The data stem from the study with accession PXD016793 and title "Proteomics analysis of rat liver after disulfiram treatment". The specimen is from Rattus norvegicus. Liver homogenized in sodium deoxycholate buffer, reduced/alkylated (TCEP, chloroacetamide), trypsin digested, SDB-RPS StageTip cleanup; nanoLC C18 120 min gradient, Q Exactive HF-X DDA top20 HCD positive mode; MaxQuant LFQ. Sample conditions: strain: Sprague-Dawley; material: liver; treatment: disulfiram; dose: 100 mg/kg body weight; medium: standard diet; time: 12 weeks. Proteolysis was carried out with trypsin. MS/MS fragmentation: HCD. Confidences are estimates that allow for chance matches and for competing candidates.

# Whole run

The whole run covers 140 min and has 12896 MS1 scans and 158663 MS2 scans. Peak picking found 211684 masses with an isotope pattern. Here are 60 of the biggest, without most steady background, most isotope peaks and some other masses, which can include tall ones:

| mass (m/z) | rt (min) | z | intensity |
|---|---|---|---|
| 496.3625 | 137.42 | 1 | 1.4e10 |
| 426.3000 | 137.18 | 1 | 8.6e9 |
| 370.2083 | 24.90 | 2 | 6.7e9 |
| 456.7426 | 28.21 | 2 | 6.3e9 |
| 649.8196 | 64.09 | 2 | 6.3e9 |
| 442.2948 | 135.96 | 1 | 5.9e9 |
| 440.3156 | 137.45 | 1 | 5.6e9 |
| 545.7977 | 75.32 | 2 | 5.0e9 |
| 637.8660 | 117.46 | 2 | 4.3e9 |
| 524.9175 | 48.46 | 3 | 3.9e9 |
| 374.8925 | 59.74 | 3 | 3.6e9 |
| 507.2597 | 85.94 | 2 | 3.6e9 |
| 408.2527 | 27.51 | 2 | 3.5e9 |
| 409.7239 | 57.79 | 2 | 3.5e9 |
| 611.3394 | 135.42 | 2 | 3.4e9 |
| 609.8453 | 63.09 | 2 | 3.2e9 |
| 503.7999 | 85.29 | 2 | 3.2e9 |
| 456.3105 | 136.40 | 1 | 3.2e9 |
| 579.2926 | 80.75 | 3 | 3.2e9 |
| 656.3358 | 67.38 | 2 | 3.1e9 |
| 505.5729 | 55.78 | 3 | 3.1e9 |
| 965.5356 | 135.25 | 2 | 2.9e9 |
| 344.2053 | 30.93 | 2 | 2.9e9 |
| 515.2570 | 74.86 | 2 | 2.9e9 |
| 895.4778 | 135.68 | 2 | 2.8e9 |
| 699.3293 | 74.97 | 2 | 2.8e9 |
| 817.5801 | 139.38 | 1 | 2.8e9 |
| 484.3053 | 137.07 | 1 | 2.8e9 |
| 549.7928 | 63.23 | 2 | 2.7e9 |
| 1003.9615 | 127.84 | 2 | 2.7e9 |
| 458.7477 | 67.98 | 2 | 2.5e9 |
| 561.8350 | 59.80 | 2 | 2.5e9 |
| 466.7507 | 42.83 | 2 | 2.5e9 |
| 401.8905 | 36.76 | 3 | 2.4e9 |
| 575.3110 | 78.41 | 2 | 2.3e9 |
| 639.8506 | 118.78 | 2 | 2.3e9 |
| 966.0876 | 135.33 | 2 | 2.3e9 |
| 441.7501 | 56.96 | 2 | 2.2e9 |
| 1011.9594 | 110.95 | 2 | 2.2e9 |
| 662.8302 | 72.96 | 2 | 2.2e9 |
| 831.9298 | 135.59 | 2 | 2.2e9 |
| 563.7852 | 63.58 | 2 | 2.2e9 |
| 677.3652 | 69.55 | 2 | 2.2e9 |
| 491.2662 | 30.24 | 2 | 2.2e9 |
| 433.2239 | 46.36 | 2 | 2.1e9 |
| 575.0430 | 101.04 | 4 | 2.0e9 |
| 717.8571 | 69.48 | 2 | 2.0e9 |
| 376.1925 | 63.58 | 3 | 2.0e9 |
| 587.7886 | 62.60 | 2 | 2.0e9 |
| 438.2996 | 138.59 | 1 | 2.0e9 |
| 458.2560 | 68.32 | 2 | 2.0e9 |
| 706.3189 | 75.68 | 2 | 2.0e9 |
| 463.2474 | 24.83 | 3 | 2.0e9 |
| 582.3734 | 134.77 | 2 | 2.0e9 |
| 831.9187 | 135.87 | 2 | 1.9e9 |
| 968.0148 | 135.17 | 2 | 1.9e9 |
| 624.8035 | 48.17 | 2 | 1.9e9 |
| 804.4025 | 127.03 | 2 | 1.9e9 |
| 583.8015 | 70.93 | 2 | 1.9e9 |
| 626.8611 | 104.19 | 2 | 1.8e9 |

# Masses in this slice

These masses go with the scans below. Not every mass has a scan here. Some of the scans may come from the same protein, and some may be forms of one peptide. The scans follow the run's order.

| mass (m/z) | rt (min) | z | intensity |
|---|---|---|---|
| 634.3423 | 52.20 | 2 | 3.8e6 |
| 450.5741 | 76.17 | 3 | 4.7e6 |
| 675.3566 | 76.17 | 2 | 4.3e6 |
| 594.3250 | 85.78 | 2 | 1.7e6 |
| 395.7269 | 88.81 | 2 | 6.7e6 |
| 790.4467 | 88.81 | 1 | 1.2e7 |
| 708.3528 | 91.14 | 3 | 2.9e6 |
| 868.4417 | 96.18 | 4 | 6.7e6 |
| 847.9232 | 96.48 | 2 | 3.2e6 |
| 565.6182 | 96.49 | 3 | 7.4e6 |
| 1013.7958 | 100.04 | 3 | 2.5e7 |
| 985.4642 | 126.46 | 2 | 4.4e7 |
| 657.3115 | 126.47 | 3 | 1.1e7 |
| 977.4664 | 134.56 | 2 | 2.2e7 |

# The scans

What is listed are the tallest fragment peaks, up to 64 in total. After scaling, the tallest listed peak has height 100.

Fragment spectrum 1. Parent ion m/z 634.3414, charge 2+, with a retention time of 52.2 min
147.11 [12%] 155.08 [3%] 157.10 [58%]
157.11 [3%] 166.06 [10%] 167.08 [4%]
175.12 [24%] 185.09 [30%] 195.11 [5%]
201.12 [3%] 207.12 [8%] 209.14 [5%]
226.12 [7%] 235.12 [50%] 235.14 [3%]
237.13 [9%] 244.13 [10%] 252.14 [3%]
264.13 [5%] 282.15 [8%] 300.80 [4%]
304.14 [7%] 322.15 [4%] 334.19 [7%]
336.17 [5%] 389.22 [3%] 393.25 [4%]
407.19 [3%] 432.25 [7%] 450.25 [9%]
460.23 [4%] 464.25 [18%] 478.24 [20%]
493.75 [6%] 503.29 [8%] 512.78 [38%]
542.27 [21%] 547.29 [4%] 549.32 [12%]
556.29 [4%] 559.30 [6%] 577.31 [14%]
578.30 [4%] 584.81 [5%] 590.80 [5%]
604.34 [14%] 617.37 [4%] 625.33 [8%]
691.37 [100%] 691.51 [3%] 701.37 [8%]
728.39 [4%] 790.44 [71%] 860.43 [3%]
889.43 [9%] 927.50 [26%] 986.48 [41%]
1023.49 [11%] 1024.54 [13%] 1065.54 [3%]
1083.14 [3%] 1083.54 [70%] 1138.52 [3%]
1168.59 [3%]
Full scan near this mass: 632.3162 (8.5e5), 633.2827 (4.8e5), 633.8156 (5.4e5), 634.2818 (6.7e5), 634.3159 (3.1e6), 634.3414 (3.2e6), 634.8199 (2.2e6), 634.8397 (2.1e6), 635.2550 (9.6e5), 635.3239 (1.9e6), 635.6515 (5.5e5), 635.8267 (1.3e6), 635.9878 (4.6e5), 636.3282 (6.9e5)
Fragment matches: 157.10 -> b2+, 167.08 -> internal SP-H2O, 175.12 -> y1+, 185.09 -> internal SP, 207.12 -> internal PH-CO, 209.14 -> internal HV-CO, 226.12 -> b3-H2O+, 235.12 -> internal PH, 237.13 -> internal HV, 244.13 -> b3+, 304.14 -> internal SPH-H2O, 322.15 -> internal SPH, 334.19 -> internal PHV, 432.25 -> y4+, 450.25 -> a5+, 460.23 -> b5-H2O+, 464.25 -> y9++, 478.24 -> b5+, 503.29 -> y5+, 512.78 -> y10++, 547.29 -> b12++, 549.32 -> a6+, 556.29 -> y11++, 559.30 -> b6-H2O+, 577.31 -> b6+, 584.81 -> y12++, 604.34 -> y6+, 625.33 -> parent-H2O++, 691.37 -> y7+, 790.44 -> y8+, 927.50 -> y9+, 1024.54 -> y10+, 1168.59 -> y12+
Suggested sequence: VGSPHVSTASAVR, very high, 99%
Source protein: Probable D-lactate dehydrogenase, mitochondrial (Ldhd, A0A0G2K1W9)

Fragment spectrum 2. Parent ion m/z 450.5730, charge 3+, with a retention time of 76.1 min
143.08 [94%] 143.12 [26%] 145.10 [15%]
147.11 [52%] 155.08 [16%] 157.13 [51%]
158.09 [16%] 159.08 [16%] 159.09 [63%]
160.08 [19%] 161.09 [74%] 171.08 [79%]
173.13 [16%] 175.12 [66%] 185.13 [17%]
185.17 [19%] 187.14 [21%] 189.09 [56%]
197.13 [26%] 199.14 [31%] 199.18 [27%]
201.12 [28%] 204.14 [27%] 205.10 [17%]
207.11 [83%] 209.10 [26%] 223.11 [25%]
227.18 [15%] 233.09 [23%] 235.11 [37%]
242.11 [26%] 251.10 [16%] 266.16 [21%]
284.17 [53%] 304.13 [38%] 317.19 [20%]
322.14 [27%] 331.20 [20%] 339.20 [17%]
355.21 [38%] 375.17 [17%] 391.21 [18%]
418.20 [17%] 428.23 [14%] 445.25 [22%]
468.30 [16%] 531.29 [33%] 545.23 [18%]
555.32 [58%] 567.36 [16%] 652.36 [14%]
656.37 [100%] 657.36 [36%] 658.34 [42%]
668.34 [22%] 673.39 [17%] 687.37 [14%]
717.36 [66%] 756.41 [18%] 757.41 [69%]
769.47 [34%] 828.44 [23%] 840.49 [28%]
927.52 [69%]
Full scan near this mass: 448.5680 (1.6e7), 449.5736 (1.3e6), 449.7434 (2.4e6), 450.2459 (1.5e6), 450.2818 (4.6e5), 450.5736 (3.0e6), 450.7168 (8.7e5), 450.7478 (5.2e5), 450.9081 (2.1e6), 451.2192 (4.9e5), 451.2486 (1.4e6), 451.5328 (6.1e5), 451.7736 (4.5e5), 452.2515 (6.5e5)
Fragment matches: 147.11 -> y1+, 161.09 -> a2+, 171.08 -> b2-H2O+, 189.09 -> b2+, 242.11 -> b3-H2O+, 266.16 -> y2-H2O+, 284.17 -> y2+, 304.13 -> internal AYS-H2O, 322.14 -> internal AYS, 355.21 -> y3+, 468.30 -> y4+, 555.32 -> y5+, 656.37 -> y6+, 769.47 -> y7+, 840.49 -> y8+, 927.52 -> y9+
Suggested sequence: STAYSALTSIAHK, very high, 99%
Source protein: Cytosolic Fe-S cluster assembly factor NUBP2 (Nubp2, Q68FS1)

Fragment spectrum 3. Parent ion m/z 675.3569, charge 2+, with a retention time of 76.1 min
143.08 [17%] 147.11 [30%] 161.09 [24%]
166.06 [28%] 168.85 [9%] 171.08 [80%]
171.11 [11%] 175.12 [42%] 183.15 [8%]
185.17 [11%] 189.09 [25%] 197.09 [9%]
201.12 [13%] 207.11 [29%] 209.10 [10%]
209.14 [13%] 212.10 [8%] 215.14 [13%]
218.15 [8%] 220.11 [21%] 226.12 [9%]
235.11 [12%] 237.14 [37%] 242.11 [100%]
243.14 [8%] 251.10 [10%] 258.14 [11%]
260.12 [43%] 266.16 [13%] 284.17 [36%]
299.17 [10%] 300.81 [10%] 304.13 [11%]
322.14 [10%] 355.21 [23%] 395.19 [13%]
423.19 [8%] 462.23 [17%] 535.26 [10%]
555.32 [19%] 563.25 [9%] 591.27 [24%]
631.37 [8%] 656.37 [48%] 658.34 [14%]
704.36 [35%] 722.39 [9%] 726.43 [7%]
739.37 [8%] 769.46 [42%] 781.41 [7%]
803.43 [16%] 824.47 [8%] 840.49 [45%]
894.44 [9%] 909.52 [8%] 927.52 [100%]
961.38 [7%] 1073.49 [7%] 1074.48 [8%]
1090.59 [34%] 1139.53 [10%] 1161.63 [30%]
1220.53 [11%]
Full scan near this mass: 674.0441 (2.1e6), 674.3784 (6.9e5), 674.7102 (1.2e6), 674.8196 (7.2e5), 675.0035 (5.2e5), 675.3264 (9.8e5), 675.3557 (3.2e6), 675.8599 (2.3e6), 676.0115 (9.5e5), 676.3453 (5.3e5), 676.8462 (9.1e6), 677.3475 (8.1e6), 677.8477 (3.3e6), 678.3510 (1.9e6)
The same neutral mass as scan 2, at another charge and at about the same time. Recurring here: scan 2's y1+, y2+, y3+, y5+, y6+, y7+, y8+ and y9+.
Fragment matches: 147.11 -> y1+, 161.09 -> a2+, 171.08 -> b2-H2O+, 189.09 -> b2+, 201.12 -> internal SI, 207.11 -> internal AY-CO, 209.10 -> internal AH, 215.14 -> internal LT, 235.11 -> internal AY, 242.11 -> b3-H2O+, 251.10 -> internal YS, 260.12 -> b3+, 266.16 -> y2-H2O+, 284.17 -> y2+, 304.13 -> internal AYS-H2O, 322.14 -> internal AYS, 355.21 -> y3+, 395.19 -> a4+, 423.19 -> b4+, 555.32 -> y5+, 563.25 -> b6-H2O+, 656.37 -> y6+, 769.46 -> y7+, 840.49 -> y8+, 909.52 -> y9-H2O+, 927.52 -> y9+, 1090.59 -> y10+, 1161.63 -> y11+
Suggested sequence: STAYSALTSIAHK, very high, 99%
Source protein: Cytosolic Fe-S cluster assembly factor NUBP2 (Nubp2, Q68FS1)

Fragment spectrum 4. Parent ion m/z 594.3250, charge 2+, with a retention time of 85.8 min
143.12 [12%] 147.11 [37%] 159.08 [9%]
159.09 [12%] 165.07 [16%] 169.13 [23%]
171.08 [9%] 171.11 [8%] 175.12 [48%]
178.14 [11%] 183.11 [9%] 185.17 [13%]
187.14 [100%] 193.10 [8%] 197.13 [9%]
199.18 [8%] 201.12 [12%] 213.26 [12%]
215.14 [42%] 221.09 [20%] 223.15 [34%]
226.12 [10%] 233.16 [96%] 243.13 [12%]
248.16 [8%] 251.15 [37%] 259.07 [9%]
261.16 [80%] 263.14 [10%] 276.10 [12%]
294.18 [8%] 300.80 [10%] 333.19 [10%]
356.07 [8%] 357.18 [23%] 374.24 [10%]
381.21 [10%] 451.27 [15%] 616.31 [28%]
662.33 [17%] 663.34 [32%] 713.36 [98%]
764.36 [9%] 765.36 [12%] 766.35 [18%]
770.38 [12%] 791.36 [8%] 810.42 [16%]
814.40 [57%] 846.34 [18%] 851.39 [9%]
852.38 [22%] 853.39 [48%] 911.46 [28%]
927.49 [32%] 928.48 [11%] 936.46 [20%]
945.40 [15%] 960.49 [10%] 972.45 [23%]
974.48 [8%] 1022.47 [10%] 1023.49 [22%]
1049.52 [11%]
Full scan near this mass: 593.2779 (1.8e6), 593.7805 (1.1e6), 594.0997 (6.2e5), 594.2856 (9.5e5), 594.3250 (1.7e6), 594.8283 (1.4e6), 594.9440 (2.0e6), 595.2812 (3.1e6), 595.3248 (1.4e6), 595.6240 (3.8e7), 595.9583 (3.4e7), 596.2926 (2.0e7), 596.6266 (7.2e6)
Fragment matches: 175.12 -> y1+, 233.16 -> a2+, 261.16 -> b2+, 333.19 -> y3+, 357.18 -> y7++, 374.24 -> b3+, 616.31 -> y6+, 713.36 -> y7+, 814.40 -> y8+, 927.49 -> y9+
Suggested sequence: LFITPPEGSAR, very high, 99%
Source protein: Microtubule-associated protein 7 (Map7, A0ABK0L9L9)

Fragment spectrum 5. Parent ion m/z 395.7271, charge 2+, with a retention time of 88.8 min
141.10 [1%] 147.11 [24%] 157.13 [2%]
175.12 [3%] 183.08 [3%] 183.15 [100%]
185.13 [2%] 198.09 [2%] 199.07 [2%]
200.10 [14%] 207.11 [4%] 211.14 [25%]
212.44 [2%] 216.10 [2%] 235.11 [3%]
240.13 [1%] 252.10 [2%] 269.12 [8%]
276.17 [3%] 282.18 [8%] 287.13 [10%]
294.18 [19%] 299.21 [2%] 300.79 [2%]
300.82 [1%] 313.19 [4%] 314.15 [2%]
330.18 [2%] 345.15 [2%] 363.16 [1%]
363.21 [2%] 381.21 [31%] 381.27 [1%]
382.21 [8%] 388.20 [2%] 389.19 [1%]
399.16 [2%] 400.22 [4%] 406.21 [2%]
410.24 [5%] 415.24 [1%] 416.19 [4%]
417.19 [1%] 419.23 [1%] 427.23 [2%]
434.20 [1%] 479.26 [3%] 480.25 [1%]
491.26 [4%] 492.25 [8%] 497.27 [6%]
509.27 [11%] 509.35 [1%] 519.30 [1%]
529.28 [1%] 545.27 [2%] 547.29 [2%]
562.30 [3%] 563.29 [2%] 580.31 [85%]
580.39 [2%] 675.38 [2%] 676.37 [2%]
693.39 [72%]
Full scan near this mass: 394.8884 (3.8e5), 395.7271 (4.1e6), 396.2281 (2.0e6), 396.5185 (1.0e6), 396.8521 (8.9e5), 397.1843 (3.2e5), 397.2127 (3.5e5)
Fragment matches: 147.11 -> y1+, 157.13 -> internal LA-CO, 183.15 -> a2+, 185.13 -> internal LA, 198.09 -> internal QS-H2O, 200.10 -> internal AQ, 207.11 -> internal SF-CO, 211.14 -> b2+, 216.10 -> internal QS, 235.11 -> internal SF, 269.12 -> internal AQS-H2O, 276.17 -> y2-H2O+, 282.18 -> b3+, 287.13 -> internal AQS, 294.18 -> y2+, 313.19 -> internal LAQ, 363.21 -> y3-H2O+, 381.21 -> y3+, 400.22 -> internal LAQS, 410.24 -> b4+, 434.20 -> internal AQSF, 479.26 -> b5-H2O+, 491.26 -> y4-H2O+, 492.25 -> y4-NH3+, 497.27 -> b5+, 509.27 -> y4+, 562.30 -> y5-H2O+, 563.29 -> y5-NH3+, 580.31 -> y5+, 675.38 -> y6-H2O+, 676.37 -> y6-NH3+, 693.39 -> y6+
Suggested sequence: PLAQSFK, very high, 99%
Source protein: Liver regeneration-related protein LRRG07 (Q7TNW9)

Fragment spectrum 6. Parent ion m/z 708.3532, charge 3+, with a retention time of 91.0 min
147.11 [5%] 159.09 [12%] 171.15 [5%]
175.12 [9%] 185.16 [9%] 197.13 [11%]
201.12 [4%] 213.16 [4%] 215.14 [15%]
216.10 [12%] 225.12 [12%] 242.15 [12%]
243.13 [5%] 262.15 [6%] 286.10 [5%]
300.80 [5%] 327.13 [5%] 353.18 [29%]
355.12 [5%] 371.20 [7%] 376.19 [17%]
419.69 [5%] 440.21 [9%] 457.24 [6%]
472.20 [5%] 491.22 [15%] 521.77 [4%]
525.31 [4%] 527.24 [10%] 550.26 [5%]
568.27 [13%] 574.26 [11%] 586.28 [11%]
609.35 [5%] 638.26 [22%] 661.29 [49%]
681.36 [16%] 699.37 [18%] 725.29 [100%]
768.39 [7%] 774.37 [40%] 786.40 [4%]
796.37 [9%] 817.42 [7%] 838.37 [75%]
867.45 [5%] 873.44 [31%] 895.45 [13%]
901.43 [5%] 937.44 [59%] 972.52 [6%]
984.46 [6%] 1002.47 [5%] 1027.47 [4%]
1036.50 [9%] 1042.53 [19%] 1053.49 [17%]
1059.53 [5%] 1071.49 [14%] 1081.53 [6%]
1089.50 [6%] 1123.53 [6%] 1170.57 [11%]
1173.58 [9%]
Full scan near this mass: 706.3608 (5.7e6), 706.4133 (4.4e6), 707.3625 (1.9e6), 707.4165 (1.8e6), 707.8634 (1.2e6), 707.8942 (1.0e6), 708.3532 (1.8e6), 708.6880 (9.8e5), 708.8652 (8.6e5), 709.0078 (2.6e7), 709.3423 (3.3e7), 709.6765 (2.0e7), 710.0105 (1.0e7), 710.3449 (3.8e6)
Fragment matches: 159.09 -> imm. W, 175.12 -> y1+, 262.15 -> y2+, 521.77 -> y9++, 586.28 -> y5-H2O+, 768.39 -> a7+, 796.37 -> b7+, 817.42 -> y7+, 867.45 -> a8+, 895.45 -> b8+, 1042.53 -> y9+, 1081.53 -> b9+
Suggested sequence: C(+57.02)RPPDAVVWPQNVDQVSR, high, 90%
Source protein: Probable D-lactate dehydrogenase, mitochondrial (Ldhd, A0A0G2K1W9)
Another precursor seems to contribute: ELQSQISDTSVVLSM(+15.99)DNSR (3+, m/z 709.01): 243.13 -> b2+, 371.20 -> b3+, 376.19 -> y3+, 638.26 -> y5+, 699.37 -> b6+, 725.29 -> y6+, 786.40 -> b7+, 838.37 -> y7+, 901.43 -> b8+, 937.44 -> y8+, 1002.47 -> b9+

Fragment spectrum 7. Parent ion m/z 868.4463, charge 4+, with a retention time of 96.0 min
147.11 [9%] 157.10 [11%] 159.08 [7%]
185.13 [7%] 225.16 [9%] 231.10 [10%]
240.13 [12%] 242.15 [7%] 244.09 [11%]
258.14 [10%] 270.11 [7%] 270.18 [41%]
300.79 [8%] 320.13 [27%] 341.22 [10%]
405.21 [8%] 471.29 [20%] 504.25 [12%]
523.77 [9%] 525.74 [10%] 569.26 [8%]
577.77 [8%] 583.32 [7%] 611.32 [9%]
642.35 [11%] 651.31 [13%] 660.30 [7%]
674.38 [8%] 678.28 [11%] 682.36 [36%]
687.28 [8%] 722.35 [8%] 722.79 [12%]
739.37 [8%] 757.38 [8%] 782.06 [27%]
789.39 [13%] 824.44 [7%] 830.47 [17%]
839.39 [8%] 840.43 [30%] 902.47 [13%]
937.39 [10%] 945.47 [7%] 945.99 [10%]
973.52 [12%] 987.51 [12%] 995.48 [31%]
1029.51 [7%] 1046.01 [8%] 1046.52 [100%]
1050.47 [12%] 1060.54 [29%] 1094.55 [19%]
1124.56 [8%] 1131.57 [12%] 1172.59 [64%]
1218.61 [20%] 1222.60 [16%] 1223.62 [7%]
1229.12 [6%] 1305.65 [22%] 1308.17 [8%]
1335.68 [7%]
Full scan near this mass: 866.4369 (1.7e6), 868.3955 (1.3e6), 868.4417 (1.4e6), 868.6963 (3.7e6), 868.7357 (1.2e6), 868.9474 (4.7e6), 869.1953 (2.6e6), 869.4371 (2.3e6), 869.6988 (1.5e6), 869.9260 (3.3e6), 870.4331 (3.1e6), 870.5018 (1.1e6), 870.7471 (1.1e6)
Fragment matches: 147.11 -> y1+, 157.10 -> b2+, 240.13 -> internal VSA-H2O, 242.15 -> internal LAG, 258.14 -> internal VSA, 270.18 -> b3+, 341.22 -> b4+, 674.38 -> y6+, 739.37 -> b8-H2O+, 757.38 -> b8+, 782.06 -> y24+++, 830.47 -> y8+, 945.47 -> y19++, 1046.01 -> y21++, 1094.55 -> b23++, 1172.59 -> y24++, 1229.12 -> y25++, 1308.17 -> y27++
Suggested sequence: GVLAGETEVSALPGVNSPGHVESAGSTHGVALQQSK, high, 90%
Source protein: Microtubule-associated protein 7 (Map7, A0ABK0L9L9)
Another precursor seems to contribute: FGDLSSASAIM(+15.99)GNPQVK (2+, m/z 869.43): 320.13 -> b3+, 471.29 -> y4+, 642.35 -> y6+, 789.39 -> y7+, 902.47 -> y8+, 973.52 -> y9+, 1060.54 -> y10+, 1218.61 -> y12+, 1305.65 -> y13+

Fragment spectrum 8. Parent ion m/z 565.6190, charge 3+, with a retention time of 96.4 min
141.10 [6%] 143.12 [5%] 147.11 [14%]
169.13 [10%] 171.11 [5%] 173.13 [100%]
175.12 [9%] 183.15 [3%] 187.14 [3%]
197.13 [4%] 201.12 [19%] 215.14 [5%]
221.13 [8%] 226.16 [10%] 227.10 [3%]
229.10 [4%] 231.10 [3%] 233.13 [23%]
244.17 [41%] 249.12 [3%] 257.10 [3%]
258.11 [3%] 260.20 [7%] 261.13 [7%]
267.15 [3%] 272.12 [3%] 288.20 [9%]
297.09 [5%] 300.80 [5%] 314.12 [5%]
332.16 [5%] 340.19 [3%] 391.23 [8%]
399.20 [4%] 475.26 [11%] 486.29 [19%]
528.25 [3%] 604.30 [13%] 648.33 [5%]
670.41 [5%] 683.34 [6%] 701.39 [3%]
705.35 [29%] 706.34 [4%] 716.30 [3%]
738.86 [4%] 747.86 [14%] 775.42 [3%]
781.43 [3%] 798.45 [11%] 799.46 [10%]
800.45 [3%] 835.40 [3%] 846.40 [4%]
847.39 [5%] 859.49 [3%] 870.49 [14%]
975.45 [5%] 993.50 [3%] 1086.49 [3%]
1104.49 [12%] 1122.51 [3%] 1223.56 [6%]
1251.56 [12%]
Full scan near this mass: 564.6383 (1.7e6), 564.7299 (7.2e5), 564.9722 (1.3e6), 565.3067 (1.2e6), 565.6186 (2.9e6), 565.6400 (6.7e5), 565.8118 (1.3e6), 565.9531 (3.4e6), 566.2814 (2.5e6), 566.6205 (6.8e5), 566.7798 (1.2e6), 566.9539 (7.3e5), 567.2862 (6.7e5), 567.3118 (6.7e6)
Fragment matches: 147.11 -> y1+, 173.13 -> a2+, 201.12 -> b2+, 226.16 -> y2-H2O+, 244.17 -> y2+, 391.23 -> y3+, 648.33 -> y5+, 683.34 -> y11++, 738.86 -> y12-H2O++, 747.86 -> y12++
Suggested sequence: SLEEGRDFIQEFPK, high, 90%
Source protein: Cytosolic Fe-S cluster assembly factor NUBP2 (Nubp2, Q68FS1)

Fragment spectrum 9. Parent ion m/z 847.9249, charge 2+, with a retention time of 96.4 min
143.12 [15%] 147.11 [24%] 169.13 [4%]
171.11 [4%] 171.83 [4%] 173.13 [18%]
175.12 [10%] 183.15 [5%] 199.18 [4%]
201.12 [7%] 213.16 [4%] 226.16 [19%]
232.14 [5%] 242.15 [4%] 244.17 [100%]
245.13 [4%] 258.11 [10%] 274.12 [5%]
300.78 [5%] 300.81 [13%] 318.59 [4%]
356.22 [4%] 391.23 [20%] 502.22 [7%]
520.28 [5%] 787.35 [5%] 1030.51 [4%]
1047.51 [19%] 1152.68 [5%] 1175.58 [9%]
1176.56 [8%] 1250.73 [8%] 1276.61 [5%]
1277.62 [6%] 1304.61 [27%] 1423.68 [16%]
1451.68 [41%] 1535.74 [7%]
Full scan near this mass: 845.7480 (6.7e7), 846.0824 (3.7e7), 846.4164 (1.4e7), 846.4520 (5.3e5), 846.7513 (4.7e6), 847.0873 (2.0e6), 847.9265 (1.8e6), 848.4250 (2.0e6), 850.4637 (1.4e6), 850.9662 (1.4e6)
The same neutral mass as scan 8, at another charge and at about the same time. Recurring here: that scan's b2+, y1+, y2+ and y3+.
Fragment matches: 147.11 -> y1+, 173.13 -> a2+, 201.12 -> b2+, 226.16 -> y2-H2O+, 242.15 -> internal IQ, 244.17 -> y2+, 245.13 -> internal FP, 258.11 -> internal QE, 391.23 -> y3+, 520.28 -> y4+, 787.35 -> b7+, 1047.51 -> b9+, 1175.58 -> b10+, 1276.61 -> a11+, 1277.62 -> a11+ iso1, 1304.61 -> b11+, 1423.68 -> a12+, 1451.68 -> b12+
Suggested sequence: SLEEGRDFIQEFPK, very high, 99%
Source protein: Cytosolic Fe-S cluster assembly factor NUBP2 (Nubp2, Q68FS1)

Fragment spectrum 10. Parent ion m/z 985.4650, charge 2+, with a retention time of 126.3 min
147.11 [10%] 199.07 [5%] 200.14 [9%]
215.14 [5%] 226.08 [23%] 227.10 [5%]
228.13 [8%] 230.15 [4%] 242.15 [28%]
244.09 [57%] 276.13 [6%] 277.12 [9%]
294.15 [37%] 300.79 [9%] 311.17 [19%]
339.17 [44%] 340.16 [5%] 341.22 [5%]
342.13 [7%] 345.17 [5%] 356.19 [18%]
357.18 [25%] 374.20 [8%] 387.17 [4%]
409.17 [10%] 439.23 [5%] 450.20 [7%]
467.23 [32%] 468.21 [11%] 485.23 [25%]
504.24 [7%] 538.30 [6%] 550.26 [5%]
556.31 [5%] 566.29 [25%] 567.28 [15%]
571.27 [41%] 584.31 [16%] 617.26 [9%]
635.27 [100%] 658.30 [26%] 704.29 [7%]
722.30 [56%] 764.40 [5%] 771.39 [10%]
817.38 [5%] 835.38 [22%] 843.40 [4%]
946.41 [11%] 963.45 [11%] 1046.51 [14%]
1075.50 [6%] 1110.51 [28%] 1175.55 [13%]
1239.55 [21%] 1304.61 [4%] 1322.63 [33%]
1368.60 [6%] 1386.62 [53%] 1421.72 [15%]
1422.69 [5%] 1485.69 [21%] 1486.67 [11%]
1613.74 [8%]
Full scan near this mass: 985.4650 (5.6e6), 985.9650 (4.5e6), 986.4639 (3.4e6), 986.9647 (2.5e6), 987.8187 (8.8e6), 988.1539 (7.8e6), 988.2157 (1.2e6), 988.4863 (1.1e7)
Fragment matches: 147.11 -> y1+, 200.14 -> internal NL-CO, 226.08 -> b2-H2O+, 227.10 -> internal PE, 228.13 -> internal NL, 230.15 -> y2-CH4SO+, 242.15 -> internal LQ, 244.09 -> b2+, 276.13 -> y2-H2O+, 277.12 -> y2-NH3+, 294.15 -> y2+, 339.17 -> b3-H2O+, 341.22 -> internal LQV, 342.13 -> internal PED, 356.19 -> internal NLQ, 357.18 -> b3+, 409.17 -> y3+, 467.23 -> b4-H2O+, 468.21 -> b4-NH3+, 485.23 -> b4+, 504.24 -> internal QVFE, 566.29 -> b5-H2O+, 567.28 -> b5-NH3+, 571.27 -> y5-CH4SO+, 584.31 -> b5+, 617.26 -> y5-H2O+, 635.27 -> y5+, 658.30 -> y6-CH4SO+, 704.29 -> y6-H2O+, 722.30 -> y6+, 771.39 -> y7-CH4SO+, 817.38 -> y7-H2O+, 835.38 -> y7+, 946.41 -> y8-NH3+, 963.45 -> y8+, 1046.51 -> y9-CH4SO+, 1110.51 -> y9+, 1175.55 -> y10-CH4SO+, 1239.55 -> y10+, 1322.63 -> y11-CH4SO+, 1368.60 -> y11-H2O+, 1386.62 -> y11+, 1485.69 -> y12+, 1613.74 -> y13+
Suggested sequence: ENLQVFEFQLSPEDM(+15.99)K, very high, 99%
Source protein: Liver regeneration-related protein LRRG07 (Q7TNW9)

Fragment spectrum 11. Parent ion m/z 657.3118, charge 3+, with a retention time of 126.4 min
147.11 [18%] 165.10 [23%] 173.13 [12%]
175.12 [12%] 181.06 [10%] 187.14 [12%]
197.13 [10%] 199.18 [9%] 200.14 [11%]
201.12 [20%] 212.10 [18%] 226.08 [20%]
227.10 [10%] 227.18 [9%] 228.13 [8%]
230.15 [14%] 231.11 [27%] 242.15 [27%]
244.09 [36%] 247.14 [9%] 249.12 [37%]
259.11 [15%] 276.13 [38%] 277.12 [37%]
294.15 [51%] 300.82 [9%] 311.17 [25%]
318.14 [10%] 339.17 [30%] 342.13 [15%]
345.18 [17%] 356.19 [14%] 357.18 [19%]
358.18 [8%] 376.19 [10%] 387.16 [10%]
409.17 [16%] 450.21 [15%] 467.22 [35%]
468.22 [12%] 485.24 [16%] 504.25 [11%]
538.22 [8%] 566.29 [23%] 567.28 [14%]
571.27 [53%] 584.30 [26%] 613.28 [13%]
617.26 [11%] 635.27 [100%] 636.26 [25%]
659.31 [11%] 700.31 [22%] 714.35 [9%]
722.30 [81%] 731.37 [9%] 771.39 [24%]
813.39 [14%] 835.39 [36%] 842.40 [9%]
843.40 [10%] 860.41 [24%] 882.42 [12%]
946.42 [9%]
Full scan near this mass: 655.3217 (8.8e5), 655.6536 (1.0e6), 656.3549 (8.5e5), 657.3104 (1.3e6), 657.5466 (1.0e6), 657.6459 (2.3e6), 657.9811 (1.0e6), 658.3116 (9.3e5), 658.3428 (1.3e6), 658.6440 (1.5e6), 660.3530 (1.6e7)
Same neutral mass as scan 10, at another charge and at about the same time. Shared peaks include that scan's b4+, b5+, y1+, y2+, y3+, y5+, y6+ and y7+.
Fragment matches: 147.11 -> y1+, 173.13 -> internal LS-CO, 200.14 -> internal NL-CO, 201.12 -> internal LS, 226.08 -> b2-H2O+, 227.10 -> internal PE, 228.13 -> internal NL, 230.15 -> y2-CH4SO+, 242.15 -> internal LQ, 244.09 -> b2+, 247.14 -> internal VF, 249.12 -> internal FE-CO, 259.11 -> internal FE-H2O, 276.13 -> internal FQ, 277.12 -> internal FE, 294.15 -> y2+, 318.14 -> y5++, 339.17 -> b3-H2O+, 342.13 -> internal PED, 345.18 -> y3-CH4SO+, 356.19 -> internal NLQ, 357.18 -> b3+, 358.18 -> internal VFE-H2O, 376.19 -> internal VFE, 409.17 -> y3+, 467.22 -> b4-H2O+, 485.24 -> b4+, 504.25 -> internal QVFE, 538.22 -> y4+, 566.29 -> b5-H2O+, 567.28 -> b5-NH3+, 571.27 -> y5-CH4SO+, 584.30 -> b5+, 617.26 -> y5-H2O+, 635.27 -> y5+, 722.30 -> y6+, 731.37 -> b6+, 771.39 -> y7-CH4SO+, 835.39 -> y7+, 842.40 -> b7-H2O+, 860.41 -> b7+, 946.42 -> y8-NH3+
Suggested sequence: ENLQVFEFQLSPEDM(+15.99)K, very high, 99%
Source protein: Liver regeneration-related protein LRRG07 (Q7TNW9)

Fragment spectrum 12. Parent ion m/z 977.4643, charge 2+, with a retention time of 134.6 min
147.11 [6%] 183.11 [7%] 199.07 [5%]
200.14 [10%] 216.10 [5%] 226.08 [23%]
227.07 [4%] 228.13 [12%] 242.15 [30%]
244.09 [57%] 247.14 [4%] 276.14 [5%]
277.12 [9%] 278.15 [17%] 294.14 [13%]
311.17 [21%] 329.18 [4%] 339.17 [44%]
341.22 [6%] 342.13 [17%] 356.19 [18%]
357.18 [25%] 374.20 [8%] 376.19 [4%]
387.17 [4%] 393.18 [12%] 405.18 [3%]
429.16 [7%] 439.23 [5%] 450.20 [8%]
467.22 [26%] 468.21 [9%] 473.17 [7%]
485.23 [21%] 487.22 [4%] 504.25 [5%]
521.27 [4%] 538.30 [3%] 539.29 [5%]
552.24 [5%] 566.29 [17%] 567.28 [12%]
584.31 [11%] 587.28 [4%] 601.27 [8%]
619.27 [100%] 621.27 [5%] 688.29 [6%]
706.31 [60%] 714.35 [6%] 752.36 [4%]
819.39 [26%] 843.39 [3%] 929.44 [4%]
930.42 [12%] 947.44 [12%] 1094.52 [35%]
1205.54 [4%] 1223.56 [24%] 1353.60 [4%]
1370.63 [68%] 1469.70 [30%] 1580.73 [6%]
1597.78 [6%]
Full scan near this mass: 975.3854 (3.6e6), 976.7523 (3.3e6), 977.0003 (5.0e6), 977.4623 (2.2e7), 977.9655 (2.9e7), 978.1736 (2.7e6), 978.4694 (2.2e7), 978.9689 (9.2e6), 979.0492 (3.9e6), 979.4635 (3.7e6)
Against scan 11, this peptide measures about 16.00 Da lighter. Recurring here: that scan's b2+, b3+, b4+, b5+ and y1+. Moved by the same mass: that scan's y2+ to 278.15, y3+ to 393.18, y5+ to 619.27, y6+ to 706.31, y7+ to 819.39.
Fragment matches: 147.11 -> y1+, 200.14 -> internal NL-CO, 216.10 -> a2+, 226.08 -> b2-H2O+, 227.07 -> b2-NH3+, 228.13 -> internal NL, 242.15 -> internal LQ, 244.09 -> b2+, 247.14 -> internal VF, 276.14 -> internal FQ, 277.12 -> internal FE, 278.15 -> y2+, 329.18 -> a3+, 339.17 -> b3-H2O+, 341.22 -> internal LQV, 342.13 -> internal PED, 356.19 -> internal NLQ, 357.18 -> b3+, 376.19 -> internal VFE, 387.17 -> internal EFQ-H2O, 393.18 -> y3+, 405.18 -> internal EFQ, 429.16 -> internal SPED, 467.22 -> b4-H2O+, 468.21 -> b4-NH3+, 473.17 -> internal PEDM, 485.23 -> b4+, 504.25 -> internal QVFE, 552.24 -> internal FEFQ, 566.29 -> b5-H2O+, 584.31 -> b5+, 601.27 -> y5-H2O+, 619.27 -> y5+, 688.29 -> y6-H2O+, 706.31 -> y6+, 714.35 -> b6-NH3+, 819.39 -> y7+, 843.39 -> b7-NH3+, 929.44 -> y8-H2O+, 930.42 -> y8-NH3+, 947.44 -> y8+, 1094.52 -> y9+, 1205.54 -> y10-H2O+, 1223.56 -> y10+, 1353.60 -> y11-NH3+, 1370.63 -> y11+, 1469.70 -> y12+, 1580.73 -> y13-NH3+
Suggested sequence: ENLQVFEFQLSPEDMK, very high, 99%
Source protein: Liver regeneration-related protein LRRG07 (Q7TNW9)

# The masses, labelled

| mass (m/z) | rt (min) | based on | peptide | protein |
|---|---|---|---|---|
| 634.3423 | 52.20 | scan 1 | VGSPHVSTASAVR | Ldhd |
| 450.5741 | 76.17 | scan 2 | STAYSALTSIAHK | Nubp2 |
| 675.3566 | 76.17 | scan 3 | STAYSALTSIAHK | Nubp2 |
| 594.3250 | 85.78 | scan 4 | LFITPPEGSAR | Map7 |
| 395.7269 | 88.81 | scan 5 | PLAQSFK | Liver regeneration-related protein LRRG07 (Q7TNW9) |
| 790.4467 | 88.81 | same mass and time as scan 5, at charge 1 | PLAQSFK | Liver regeneration-related protein LRRG07 (Q7TNW9) |
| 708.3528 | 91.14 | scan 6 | C(+57.02)RPPDAVVWPQNVDQVSR | Ldhd |
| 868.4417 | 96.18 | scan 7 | GVLAGETEVSALPGVNSPGHVESAGSTHGVALQQSK | Map7 |
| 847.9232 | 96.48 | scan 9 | SLEEGRDFIQEFPK | Nubp2 |
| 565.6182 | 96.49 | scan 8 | SLEEGRDFIQEFPK | Nubp2 |
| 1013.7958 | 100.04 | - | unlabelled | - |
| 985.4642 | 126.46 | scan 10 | ENLQVFEFQLSPEDM(+15.99)K | Liver regeneration-related protein LRRG07 (Q7TNW9) |
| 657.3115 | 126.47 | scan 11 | ENLQVFEFQLSPEDM(+15.99)K | Liver regeneration-related protein LRRG07 (Q7TNW9) |
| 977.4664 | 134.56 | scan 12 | ENLQVFEFQLSPEDMK | Liver regeneration-related protein LRRG07 (Q7TNW9) |

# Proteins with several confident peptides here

- Scans 1 and 6: 2 peptides of Probable D-lactate dehydrogenase, mitochondrial (Ldhd, A0A0G2K1W9). These scans cover residues 39-51 and 63-80 of its 484 residues.
- Scans 2, 3, 8 and 9: 2 peptides of Cytosolic Fe-S cluster assembly factor NUBP2 (Nubp2, Q68FS1). These scans cover residues 235-261 of its 271 residues.
- Scans 4 and 7: 2 peptides of Microtubule-associated protein 7 (Map7, A0ABK0L9L9). These scans cover residues 296-306 and 629-664 of its 745 residues.
- Scans 5, 10, 11 and 12: 2 peptides of Liver regeneration-related protein LRRG07 (Q7TNW9). These scans cover residues 267-273 and 279-294 of its 303 residues.